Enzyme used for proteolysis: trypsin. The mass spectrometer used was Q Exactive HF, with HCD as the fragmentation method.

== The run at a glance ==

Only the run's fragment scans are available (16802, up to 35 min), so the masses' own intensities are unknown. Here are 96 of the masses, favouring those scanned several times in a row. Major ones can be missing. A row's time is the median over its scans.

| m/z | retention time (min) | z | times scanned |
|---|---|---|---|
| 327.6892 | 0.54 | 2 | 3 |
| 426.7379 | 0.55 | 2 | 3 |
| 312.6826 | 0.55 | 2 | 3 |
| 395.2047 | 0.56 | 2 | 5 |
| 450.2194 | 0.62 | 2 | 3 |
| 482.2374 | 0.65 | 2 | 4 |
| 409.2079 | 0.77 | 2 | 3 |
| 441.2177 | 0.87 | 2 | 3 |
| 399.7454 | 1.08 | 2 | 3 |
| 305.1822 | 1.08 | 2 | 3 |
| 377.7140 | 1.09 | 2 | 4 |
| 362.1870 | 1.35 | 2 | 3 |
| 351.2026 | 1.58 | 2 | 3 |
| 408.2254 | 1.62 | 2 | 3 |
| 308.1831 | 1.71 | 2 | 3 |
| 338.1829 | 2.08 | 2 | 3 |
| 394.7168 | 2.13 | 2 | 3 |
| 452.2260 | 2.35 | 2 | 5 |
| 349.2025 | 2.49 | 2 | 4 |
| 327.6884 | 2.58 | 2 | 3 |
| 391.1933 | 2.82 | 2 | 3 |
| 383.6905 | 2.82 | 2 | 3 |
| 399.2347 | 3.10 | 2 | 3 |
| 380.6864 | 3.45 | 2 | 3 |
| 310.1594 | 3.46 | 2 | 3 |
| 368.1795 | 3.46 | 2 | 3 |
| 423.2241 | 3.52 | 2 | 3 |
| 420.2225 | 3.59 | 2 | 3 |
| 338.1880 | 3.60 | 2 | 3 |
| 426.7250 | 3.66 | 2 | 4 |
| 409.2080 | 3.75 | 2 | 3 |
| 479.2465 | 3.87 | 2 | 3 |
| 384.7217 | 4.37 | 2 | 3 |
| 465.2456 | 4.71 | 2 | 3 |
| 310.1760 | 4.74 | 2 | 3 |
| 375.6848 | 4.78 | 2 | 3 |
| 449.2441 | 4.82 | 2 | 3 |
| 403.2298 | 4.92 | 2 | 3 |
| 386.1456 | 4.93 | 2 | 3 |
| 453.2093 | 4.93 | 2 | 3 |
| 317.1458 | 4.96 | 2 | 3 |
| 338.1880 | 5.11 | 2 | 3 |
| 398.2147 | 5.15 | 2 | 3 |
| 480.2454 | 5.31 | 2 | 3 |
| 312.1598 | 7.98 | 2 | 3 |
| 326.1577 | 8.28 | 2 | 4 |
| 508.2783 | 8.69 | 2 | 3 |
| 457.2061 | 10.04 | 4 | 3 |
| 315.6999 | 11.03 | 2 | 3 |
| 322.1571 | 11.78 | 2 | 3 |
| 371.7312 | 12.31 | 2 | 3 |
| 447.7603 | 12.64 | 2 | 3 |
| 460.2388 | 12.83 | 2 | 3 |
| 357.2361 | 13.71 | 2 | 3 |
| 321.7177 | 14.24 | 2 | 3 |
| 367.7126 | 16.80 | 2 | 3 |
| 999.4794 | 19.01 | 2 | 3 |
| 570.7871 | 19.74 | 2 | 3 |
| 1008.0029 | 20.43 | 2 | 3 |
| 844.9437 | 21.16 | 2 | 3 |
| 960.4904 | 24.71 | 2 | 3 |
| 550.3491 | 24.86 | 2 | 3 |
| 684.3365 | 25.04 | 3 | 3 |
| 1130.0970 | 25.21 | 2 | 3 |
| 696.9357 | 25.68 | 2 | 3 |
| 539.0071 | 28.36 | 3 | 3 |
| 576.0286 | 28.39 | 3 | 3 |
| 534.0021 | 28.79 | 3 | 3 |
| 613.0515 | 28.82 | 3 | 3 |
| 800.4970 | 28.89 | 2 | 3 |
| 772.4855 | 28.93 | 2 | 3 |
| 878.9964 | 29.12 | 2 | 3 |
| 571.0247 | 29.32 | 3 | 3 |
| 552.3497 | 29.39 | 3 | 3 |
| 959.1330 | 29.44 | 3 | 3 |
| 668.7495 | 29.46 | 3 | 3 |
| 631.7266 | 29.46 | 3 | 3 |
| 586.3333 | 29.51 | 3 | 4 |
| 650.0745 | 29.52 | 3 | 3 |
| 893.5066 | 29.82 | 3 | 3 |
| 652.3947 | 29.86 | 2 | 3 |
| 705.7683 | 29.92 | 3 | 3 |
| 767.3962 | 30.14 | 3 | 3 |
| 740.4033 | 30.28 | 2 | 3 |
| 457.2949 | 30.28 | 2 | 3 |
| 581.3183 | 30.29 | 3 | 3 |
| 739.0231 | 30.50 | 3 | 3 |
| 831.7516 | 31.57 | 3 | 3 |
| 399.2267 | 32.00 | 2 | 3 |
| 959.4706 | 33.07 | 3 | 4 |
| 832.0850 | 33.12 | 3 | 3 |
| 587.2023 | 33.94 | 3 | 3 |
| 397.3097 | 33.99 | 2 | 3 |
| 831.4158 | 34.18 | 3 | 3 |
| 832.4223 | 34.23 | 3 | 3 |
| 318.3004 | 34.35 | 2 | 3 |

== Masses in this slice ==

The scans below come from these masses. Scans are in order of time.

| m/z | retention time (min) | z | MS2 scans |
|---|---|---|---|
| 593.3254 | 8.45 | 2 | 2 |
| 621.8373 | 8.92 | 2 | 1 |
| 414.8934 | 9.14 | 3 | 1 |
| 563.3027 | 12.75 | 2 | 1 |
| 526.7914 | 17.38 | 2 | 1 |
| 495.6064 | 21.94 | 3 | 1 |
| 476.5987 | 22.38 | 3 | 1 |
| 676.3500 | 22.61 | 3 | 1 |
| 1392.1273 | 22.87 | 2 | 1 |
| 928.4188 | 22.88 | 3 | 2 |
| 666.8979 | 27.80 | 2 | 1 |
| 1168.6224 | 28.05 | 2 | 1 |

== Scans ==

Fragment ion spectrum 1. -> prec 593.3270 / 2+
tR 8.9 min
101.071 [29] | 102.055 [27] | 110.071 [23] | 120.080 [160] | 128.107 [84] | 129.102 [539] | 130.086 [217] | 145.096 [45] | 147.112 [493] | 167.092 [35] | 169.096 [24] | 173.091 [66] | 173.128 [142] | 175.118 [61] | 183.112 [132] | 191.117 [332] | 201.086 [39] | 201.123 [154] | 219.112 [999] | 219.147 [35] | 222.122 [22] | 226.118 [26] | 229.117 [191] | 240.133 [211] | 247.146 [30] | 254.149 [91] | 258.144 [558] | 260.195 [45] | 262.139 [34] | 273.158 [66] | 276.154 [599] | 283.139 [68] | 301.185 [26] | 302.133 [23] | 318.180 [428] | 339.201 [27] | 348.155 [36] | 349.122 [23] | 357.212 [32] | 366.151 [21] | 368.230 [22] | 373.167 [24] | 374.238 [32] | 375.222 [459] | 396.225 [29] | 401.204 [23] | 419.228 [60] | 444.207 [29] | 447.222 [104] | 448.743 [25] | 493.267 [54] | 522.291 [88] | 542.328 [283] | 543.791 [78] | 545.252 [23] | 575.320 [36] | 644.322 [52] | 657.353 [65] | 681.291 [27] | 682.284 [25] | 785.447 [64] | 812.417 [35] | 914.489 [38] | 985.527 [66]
ID: VTAEKDPANLK
Certainty: near certain
Assigned peaks: y1 +K (147.11), y2 +L (260.20), y3 +N (374.24), y5 +PA (542.33), y6 +D (657.35), y7 +K (785.45), y8 +E (914.49), y9 +A (985.53), y9²⁺ (493.27), y10²⁺ +T (543.79), b2 +VT (201.12), b4 +AE (401.20), b6 +KD (644.32), b8 +PA (812.42), y1-H2O (129.10), y1-NH3 (130.09), y3-NH3 (357.21), y8-H2O²⁺ (448.74), b2-H2O (183.11), b3-H2O (254.15), a2 (173.13), internal-PAN (283.14), internal-TAE (302.13), internal-EKD (373.17), internal-PANL (396.23), internal-AEKD (444.21), E immonium (102.06)

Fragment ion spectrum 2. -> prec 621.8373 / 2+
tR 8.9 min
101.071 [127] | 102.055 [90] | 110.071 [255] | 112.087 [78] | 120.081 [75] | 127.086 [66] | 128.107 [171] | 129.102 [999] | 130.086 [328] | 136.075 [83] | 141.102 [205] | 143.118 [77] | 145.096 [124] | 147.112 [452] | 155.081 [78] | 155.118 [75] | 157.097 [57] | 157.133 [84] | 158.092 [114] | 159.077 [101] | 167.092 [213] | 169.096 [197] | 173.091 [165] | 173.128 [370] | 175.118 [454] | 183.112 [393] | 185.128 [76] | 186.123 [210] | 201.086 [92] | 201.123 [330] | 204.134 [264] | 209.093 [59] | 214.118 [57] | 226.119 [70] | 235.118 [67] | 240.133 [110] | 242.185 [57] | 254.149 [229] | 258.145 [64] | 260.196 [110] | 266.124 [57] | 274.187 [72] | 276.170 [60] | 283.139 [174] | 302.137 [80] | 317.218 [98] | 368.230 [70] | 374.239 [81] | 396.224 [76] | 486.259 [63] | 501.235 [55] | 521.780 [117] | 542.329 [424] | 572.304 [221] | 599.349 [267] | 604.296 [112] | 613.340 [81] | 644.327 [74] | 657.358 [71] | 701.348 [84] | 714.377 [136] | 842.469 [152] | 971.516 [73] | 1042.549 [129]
Against scan 1, the neutral mass is about 57.02 Da heavier. Recurring here: scan 1's b2, y1, y2, y3 and y5. Moved by the same mass: scan 1's b6 to 701.35, y6 to 714.38, y7 to 842.47, y8 to 971.52, y9 to 1042.55.
ID: VTAEKD[Carbamidomethyl]PANLK
Certainty: toss-up
Not ruled out: VTAEK[Carbamidomethyl]DPANLK - long shot
Assigned peaks for the leading candidate: y1 +K (147.11), y2 +L (260.20), y3 +N (374.24), y5 +PA (542.33), y6 +D[Carbamidomethyl] (714.38), y7 +K (842.47), y8 +E (971.52), y8²⁺ (486.26), y9 +A (1042.55), y9²⁺ (521.78), y10²⁺ +T (572.30), b2 +VT (201.12), b6 (701.35), y1-H2O (129.10), y1-NH3 (130.09), y2-H2O (242.19), b2-H2O (183.11), b3-H2O (254.15), a2 (173.13), internal-PAN (283.14), internal-TAE (302.14), internal-PANL (396.22), E immonium (102.06)

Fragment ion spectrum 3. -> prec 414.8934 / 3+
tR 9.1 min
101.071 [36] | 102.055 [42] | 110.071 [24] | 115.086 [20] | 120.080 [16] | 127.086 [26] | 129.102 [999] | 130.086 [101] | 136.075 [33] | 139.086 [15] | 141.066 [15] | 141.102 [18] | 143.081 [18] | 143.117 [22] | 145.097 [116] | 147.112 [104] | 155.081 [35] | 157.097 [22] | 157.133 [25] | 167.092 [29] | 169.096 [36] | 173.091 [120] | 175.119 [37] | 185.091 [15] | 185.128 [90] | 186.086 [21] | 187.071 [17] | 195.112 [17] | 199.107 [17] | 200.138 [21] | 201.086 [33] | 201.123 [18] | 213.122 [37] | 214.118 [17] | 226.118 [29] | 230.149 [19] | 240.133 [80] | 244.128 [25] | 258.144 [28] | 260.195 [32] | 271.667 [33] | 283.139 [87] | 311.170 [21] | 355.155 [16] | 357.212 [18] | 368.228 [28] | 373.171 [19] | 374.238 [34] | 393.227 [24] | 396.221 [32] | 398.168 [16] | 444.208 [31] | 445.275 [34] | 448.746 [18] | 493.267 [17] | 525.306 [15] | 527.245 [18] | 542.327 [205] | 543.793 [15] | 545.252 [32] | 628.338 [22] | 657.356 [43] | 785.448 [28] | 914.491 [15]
Compared with scan 1, this peptide measures about 57.02 Da heavier. Shared peaks include that scan's y2, y3, y5, y6, y7, y8, y9²⁺ and y10²⁺. Moved by the same mass: that scan's b2 to 258.14.
ID: [Carbamidomethyl]-VTAEKDPANLK
Certainty: very likely
Assigned peaks: y1 +K (147.11), y2 +L (260.20), y3 +N (374.24), y4 +A (445.28), y5 +P (542.33), y5²⁺ (271.67), y6 +D (657.36), y7 +K (785.45), y7²⁺ (393.23), y8 +E (914.49), y9²⁺ +A (493.27), y10²⁺ +T (543.79), b1 +[Carbamidomethyl]-V (157.10), b2 +T (258.14), y1-NH3 (130.09), y3-NH3 (357.21), y5-NH3 (525.31), y8-H2O²⁺ (448.75), b2-H2O (240.13), b3-H2O (311.17), a1 (129.10), a2 (230.15), internal-PA-CO (141.10), internal-TA-CO (145.10), internal-TA-H2O (155.08), internal-PA (169.10), internal-TA (173.09), internal-AN (186.09), internal-AE (201.09), internal-KD (244.13), internal-PAN (283.14), internal-EKD (373.17), internal-PANL (396.22), internal-DPAN (398.17), internal-AEKD (444.21), E immonium (102.06)

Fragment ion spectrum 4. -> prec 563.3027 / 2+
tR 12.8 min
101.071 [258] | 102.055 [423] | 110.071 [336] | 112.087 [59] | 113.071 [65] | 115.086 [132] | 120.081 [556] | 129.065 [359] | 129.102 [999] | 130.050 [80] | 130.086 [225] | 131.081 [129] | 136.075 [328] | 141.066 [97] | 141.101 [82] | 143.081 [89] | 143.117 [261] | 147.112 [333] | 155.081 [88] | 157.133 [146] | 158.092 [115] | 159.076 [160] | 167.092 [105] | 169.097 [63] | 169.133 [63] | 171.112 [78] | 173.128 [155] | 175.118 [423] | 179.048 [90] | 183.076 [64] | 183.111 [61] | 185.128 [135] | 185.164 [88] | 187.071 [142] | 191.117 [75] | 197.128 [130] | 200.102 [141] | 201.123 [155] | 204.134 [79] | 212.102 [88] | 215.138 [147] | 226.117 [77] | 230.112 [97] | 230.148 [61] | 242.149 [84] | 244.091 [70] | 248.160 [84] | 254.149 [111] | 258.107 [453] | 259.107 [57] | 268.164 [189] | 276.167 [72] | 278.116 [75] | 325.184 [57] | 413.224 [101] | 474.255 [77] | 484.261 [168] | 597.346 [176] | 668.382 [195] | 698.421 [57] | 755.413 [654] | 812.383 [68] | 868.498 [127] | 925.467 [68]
ID: AGEISALAHTR
Certainty: near certain
Assigned peaks: y1 +R (175.12), y2 +T (276.17), y3 +H (413.22), y4 +A (484.26), y5 +L (597.35), y6 +A (668.38), y7 +S (755.41), y8 +I (868.50), b2 +AG (129.07), b3 +E (258.11), y1-NH3 (158.09), a2 (101.07), a3 (230.11), E immonium (102.06), H immonium (110.07), R-NH3 immonium (112.09)

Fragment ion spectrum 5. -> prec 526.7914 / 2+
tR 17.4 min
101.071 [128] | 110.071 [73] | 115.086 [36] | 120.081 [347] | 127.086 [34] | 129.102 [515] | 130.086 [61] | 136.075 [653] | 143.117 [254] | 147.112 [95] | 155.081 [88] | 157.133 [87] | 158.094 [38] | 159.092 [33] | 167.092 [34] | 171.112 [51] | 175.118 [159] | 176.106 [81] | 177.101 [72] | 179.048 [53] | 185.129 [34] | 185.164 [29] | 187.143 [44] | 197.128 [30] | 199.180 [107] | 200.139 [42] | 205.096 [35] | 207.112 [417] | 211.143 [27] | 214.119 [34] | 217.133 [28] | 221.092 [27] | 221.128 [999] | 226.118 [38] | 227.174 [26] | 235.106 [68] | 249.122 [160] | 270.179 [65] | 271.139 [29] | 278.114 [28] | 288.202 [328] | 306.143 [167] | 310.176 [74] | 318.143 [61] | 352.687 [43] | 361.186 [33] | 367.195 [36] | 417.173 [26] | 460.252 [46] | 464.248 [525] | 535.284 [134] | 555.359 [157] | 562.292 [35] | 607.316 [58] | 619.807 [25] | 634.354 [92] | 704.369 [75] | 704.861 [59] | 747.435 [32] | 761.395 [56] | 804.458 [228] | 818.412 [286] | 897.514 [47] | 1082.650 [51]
ID: TFGLVAPGYK
Certainty: near certain
Assigned peaks: y1 +K (147.11), y2 +Y (310.18), y3 +G (367.20), y4 +P (464.25), y5 +A (535.28), y6 +V (634.35), y7 +L (747.44), y8 +G (804.46), b2 +TF (249.12), b3 +G (306.14), y1-H2O (129.10), y1-NH3 (130.09), a2 (221.13), internal-PG-CO (127.09), internal-GL-CO (143.12), internal-PG (155.08), internal-GL (171.11), internal-FG-CO (177.10), internal-FG (205.10), internal-GY (221.09), internal-APG (226.12), internal-GLV (270.18), internal-PGY (318.14), F immonium (120.08), Y immonium (136.08)

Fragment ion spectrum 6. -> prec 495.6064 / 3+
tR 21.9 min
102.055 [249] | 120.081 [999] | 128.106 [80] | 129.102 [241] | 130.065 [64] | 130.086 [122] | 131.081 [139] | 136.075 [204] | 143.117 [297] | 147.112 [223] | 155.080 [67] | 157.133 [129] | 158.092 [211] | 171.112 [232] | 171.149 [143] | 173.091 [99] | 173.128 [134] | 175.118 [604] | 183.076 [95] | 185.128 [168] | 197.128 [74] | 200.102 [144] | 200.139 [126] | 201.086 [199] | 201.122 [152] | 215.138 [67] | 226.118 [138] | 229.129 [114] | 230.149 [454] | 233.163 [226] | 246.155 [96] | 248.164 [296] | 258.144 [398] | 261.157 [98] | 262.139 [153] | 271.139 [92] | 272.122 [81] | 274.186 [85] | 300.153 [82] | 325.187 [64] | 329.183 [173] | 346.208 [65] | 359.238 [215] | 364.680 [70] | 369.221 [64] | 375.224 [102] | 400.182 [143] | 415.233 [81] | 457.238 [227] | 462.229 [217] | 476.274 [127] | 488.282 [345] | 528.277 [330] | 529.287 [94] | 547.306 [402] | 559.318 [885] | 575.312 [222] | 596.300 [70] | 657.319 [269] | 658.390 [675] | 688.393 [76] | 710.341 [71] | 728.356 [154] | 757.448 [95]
ID: [Carbamidomethyl]-TVAQAEAVVAELAR
Certainty: likely
Assigned peaks: y1 +R (175.12), y2 +A (246.16), y3 +L (359.24), y4 +E (488.28), y5 +A (559.32), y6 +V (658.39), y7 +V (757.45), b2 +[Carbamidomethyl]-TV (258.14), b3 +A (329.18), b4 +Q (457.24), b5 +A (528.28), b6 +E (657.32), b7 +A (728.36), y1-NH3 (158.09), y2-NH3 (229.13), b7-H2O (710.34), a1 (131.08), a2 (230.15), internal-VA-CO (143.12), internal-LA-CO (157.13), internal-VA (171.11), internal-AE-CO (173.09), internal-AE-H2O (183.08), internal-LA (185.13), internal-AQ (200.10), internal-AE (201.09), internal-AQA (271.14), internal-AEA (272.12), internal-EAV (300.15), internal-AQAE (400.18), E immonium (102.06)

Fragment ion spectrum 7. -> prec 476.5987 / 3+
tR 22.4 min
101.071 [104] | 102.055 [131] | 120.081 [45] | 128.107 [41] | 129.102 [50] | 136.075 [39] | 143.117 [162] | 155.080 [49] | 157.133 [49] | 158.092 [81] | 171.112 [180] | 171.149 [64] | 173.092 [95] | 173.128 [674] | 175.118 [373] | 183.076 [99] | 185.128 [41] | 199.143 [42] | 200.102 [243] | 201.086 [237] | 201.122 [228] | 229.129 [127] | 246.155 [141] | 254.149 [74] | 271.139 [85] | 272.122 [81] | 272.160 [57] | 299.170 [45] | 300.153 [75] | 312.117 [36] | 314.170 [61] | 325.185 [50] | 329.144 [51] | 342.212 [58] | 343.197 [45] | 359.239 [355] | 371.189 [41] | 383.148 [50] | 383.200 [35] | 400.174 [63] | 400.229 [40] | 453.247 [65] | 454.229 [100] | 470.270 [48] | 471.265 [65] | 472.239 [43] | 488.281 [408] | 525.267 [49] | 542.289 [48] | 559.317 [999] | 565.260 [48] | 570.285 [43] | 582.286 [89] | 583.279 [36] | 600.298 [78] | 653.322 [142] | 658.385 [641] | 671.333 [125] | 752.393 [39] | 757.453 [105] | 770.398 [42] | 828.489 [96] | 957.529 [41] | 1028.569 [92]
ID: TVAQAEAVVAELAR
Certainty: near certain
Assigned peaks: y1 +R (175.12), y2 +A (246.16), y3 +L (359.24), y4 +E (488.28), y5 +A (559.32), y6 +V (658.39), y7 +V (757.45), y8 +A (828.49), y9 +E (957.53), y10 +A (1028.57), b2 +TV (201.12), b3 +A (272.16), b6 +QAE (600.30), b7 +A (671.33), b8 +V (770.40), y1-NH3 (158.09), y2-NH3 (229.13), y3-NH3 (342.21), y4-H2O (470.27), y5-NH3 (542.29), b3-H2O (254.15), b5-H2O (453.25), b5-NH3 (454.23), b6-H2O (582.29), b7-H2O (653.32), b8-H2O (752.39), a2 (173.13), internal-VA-CO (143.12), internal-LA-CO (157.13), internal-VA (171.11), internal-VV-CO (171.15), internal-AE-CO (173.09), internal-AE-H2O (183.08), internal-LA (185.13), internal-VV (199.14), internal-AQ (200.10), internal-AE (201.09), internal-AQA (271.14), internal-AEA (272.12), internal-VAQ (299.17), internal-EAV (300.15), internal-AEL (314.17), internal-QAE (329.14), internal-AEAV (371.19), Q immonium (101.07), E immonium (102.06)

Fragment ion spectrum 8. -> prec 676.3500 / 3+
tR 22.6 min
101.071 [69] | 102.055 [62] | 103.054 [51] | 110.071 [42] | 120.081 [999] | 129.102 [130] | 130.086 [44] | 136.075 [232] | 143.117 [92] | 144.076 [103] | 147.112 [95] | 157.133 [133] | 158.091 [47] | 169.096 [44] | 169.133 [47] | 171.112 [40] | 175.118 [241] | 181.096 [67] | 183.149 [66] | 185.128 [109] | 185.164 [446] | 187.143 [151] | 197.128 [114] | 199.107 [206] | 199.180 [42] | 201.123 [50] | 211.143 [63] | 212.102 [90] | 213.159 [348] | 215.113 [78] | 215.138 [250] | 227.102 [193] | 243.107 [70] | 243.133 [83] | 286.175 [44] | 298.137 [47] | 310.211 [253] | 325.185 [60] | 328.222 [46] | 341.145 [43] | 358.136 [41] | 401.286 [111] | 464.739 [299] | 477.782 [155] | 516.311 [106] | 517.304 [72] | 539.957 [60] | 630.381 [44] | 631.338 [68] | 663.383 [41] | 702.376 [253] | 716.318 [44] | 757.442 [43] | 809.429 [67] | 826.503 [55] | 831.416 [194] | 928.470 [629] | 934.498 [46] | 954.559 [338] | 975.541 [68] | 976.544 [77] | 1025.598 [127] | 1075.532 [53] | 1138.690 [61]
ID: LVLEGANGPTFPEADDILR
Certainty: near certain
Assigned peaks: y1 +R (175.12), y3 +IL (401.29), y4 +D (516.31), y5 +D (631.34), y6 +A (702.38), y7 +E (831.42), y8 +P (928.47), y8²⁺ (464.74), y9 +F (1075.53), b2 +LV (213.16), y1-NH3 (158.09), b10-H2O (934.50), a2 (185.16), internal-PT-CO (171.11), internal-PT-H2O (181.10), internal-PT (199.11), internal-PE (227.10), internal-GAN (243.11), internal-LE (243.13), internal-PEA (298.14), E immonium (102.06), F immonium (120.08)
Likely also present: LTIAPNLLEQLK, charge 2, m/z 676.91; its peaks: y1 (147.11), b2 (215.14), b3 (328.22), y5 (630.38), y8 (954.56), y9 (1025.60)

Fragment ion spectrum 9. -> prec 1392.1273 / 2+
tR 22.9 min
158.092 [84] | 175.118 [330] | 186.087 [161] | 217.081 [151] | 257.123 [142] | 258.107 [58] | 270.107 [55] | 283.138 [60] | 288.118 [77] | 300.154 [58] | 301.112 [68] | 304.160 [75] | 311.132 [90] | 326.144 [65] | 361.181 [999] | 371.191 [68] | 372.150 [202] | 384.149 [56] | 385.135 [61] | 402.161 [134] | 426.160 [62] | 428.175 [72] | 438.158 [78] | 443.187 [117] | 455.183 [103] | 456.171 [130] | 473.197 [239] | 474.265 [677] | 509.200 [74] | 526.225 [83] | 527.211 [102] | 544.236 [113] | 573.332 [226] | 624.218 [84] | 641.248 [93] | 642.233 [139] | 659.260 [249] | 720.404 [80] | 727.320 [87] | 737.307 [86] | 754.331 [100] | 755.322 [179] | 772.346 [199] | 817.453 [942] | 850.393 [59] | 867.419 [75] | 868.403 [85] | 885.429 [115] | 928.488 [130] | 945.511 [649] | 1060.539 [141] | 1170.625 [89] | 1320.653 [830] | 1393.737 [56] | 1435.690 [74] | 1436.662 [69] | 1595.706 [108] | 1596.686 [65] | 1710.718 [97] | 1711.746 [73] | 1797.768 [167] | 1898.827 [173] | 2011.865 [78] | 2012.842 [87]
ID: TDANAADLLTSDC[Carbamidomethyl]DPYDQPFVIGER
Certainty: near certain
Assigned peaks: y1 +R (175.12), y2 +E (304.16), y3 +G (361.18), y4 +I (474.27), y5 +V (573.33), y6 +F (720.40), y7 +P (817.45), y8 +Q (945.51), y9 +D (1060.54), y11 +PY (1320.65), y12 +D (1435.69), y13 +C[Carbamidomethyl] (1595.71), y15 +SD (1797.77), y16 +T (1898.83), b2 +TD (217.08), b3 +A (288.12), b4 +N (402.16), b5 +A (473.20), b6 +A (544.24), b7 +D (659.26), b8 +L (772.35), b9 +L (885.43), y1-NH3 (158.09), y8-NH3 (928.49), b3-H2O (270.11), b4-H2O (384.15), b4-NH3 (385.14), b5-H2O (455.18), b5-NH3 (456.17), b6-H2O (526.23), b6-NH3 (527.21), b7-H2O (641.25), b7-NH3 (642.23), b8-H2O (754.33), b8-NH3 (755.32), b9-H2O (867.42), b9-NH3 (868.40), internal-AN (186.09), internal-ANA (257.12), internal-AAD (258.11), internal-ADL (300.15), internal-DAN (301.11), internal-AADL (371.19), internal-DANA (372.15)

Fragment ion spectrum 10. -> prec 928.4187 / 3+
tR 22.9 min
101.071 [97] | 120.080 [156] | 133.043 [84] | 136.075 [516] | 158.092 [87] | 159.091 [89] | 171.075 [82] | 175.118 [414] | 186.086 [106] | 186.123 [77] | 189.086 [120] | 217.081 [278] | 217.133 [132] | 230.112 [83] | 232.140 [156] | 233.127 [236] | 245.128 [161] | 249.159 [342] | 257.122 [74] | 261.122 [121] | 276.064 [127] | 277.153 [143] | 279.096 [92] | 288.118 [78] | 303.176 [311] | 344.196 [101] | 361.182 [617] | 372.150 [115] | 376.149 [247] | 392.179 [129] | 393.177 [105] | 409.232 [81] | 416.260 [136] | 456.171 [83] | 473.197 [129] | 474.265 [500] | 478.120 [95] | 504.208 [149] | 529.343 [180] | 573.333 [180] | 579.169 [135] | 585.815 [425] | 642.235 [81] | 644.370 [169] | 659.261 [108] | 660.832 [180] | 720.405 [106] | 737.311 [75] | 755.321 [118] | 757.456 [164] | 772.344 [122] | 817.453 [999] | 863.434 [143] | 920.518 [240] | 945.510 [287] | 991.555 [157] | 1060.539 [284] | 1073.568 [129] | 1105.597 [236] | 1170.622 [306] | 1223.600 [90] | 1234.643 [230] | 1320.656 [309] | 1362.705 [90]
Same neutral mass as scan 9, in a different charge state and at about the same time. Shared peaks include scan 9's y3, y4, y5, y6, y7, y8, y9 and y11.
ID: TDANAADLLTSDC[Carbamidomethyl]DPYDQPFVIGER
Certainty: near certain
Assigned peaks: y1 +R (175.12), y3 +GE (361.18), y4 +I (474.27), y5 +V (573.33), y6 +F (720.41), y7 +P (817.45), y7²⁺ (409.23), y8 +Q (945.51), y9 +D (1060.54), y10 +Y (1223.60), y11 +P (1320.66), y11²⁺ (660.83), b2 +TD (217.08), b3 +A (288.12), b5 +NA (473.20), b7 +AD (659.26), b8 +L (772.34), y1-NH3 (158.09), b5-NH3 (456.17), b7-NH3 (642.24), b8-NH3 (755.32), a2 (189.09), internal-AN (186.09), internal-PF-CO (217.13), internal-PY-CO (233.13), internal-PF (245.13), internal-ANA (257.12), internal-PY (261.12), internal-DC[Carbamidomethyl] (276.06), internal-YD (279.10), internal-PFV (344.20), internal-DANA (372.15), internal-DPY (376.15), internal-SDC[Carbamidomethyl]D (478.12), internal-PYDQ (504.21), Q immonium (101.07), F immonium (120.08), C(cam) immonium (133.04), Y immonium (136.08)

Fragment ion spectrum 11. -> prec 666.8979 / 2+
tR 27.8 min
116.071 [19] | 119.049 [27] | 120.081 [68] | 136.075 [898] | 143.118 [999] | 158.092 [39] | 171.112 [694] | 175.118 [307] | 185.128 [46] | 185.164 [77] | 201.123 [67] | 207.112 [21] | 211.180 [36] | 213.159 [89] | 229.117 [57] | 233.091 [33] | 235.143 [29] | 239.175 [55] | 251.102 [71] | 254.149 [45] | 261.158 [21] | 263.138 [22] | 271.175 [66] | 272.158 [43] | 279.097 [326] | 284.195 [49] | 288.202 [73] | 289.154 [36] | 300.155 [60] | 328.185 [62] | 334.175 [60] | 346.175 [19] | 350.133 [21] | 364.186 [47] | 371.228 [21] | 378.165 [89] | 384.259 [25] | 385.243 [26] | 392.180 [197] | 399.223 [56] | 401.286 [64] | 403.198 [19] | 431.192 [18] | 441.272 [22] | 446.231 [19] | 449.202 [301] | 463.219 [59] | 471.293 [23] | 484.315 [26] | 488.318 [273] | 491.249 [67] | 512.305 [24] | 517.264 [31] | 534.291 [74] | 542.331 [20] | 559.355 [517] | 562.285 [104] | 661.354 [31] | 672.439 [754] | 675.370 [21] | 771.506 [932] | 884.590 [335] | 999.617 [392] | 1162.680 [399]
ID: AVYDIVLASLLR
Certainty: near certain
Assigned peaks: y1 +R (175.12), y2 +L (288.20), y3 +L (401.29), y4 +S (488.32), y5 +A (559.36), y6 +L (672.44), y7 +V (771.51), y8 +I (884.59), y9 +D (999.62), y10 +Y (1162.68), b2 +AV (171.11), b3 +Y (334.18), b4 +D (449.20), b5 +I (562.29), b6 +V (661.35), y1-NH3 (158.09), y2-NH3 (271.18), y3-NH3 (384.26), y4-NH3 (471.29), y5-NH3 (542.33), b4-H2O (431.19), a2 (143.12), a5 (534.29), internal-LA (185.13), internal-IV-CO (185.16), internal-SL (201.12), internal-IV (213.16), internal-DI (229.12), internal-VY-CO (235.14), internal-YD-CO (251.10), internal-LAS-H2O (254.15), internal-VY (263.14), internal-LAS (272.16), internal-YD (279.10), internal-VLA (284.20), internal-DIV (328.19), internal-VLAS (371.23), internal-VYD (378.17), internal-LASL (385.24), internal-YDI (392.18), internal-DIVL (441.27), internal-VYDI (491.25), Y immonium (136.08)

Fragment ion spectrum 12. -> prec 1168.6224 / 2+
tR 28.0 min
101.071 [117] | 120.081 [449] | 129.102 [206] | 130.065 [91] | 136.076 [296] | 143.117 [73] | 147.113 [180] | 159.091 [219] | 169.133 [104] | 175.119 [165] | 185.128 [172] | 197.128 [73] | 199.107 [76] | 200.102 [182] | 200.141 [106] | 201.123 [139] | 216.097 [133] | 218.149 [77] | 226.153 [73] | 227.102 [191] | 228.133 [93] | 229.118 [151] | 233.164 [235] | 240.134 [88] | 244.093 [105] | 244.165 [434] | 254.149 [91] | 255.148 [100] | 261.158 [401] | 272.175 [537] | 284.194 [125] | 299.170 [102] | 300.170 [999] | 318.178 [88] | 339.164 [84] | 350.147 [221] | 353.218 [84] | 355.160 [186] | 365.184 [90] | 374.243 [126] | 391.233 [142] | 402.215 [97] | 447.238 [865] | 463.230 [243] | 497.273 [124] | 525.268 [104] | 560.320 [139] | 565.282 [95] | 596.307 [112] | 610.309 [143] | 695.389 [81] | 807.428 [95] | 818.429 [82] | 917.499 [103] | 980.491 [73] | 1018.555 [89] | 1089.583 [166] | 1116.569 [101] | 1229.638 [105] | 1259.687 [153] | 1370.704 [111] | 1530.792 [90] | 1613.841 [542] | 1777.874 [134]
ID: WLFIYPEQGIATVNELAFPK
Certainty: near certain
Assigned peaks: y1 +K (147.11), y2 +P (244.17), y3 +F (391.23), y7 (818.43), y8 +V (917.50), y9 +T (1018.56), y10 +A (1089.58), y12 +GI (1259.69), y15 +PEQ (1613.84), y15²⁺ (807.43), b2 +WL (300.17), b3 +F (447.24), b4 +I (560.32), y1-H2O (129.10), y2-H2O (226.15), b10-H2O (1229.64), a2 (272.18), internal-IA (185.13), internal-PE-CO (199.11), internal-TV (201.12), internal-NE-CO (216.10), internal-PE (227.10), internal-LF-CO (233.16), internal-NE (244.09), internal-LF (261.16), internal-QGI (299.17), internal-PEQ (355.16), internal-LFI (374.24), internal-PEQGI (525.27), Q immonium (101.07), F immonium (120.08), Y immonium (136.08), W immonium (159.09)

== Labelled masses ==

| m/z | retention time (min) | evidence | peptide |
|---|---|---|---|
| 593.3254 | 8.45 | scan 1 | VTAEKDPANLK |
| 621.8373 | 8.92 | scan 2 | VTAEKD[Carbamidomethyl]PANLK (uncertain) |
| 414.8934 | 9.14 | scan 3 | [Carbamidomethyl]-VTAEKDPANLK |
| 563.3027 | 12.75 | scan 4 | AGEISALAHTR |
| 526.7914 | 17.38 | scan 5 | TFGLVAPGYK |
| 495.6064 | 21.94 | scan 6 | [Carbamidomethyl]-TVAQAEAVVAELAR (uncertain) |
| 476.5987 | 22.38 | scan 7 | TVAQAEAVVAELAR |
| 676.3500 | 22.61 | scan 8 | LVLEGANGPTFPEADDILR |
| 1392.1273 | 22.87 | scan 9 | TDANAADLLTSDC[Carbamidomethyl]DPYDQPFVIGER |
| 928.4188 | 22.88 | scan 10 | TDANAADLLTSDC[Carbamidomethyl]DPYDQPFVIGER |
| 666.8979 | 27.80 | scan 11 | AVYDIVLASLLR |
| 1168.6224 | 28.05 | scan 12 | WLFIYPEQGIATVNELAFPK |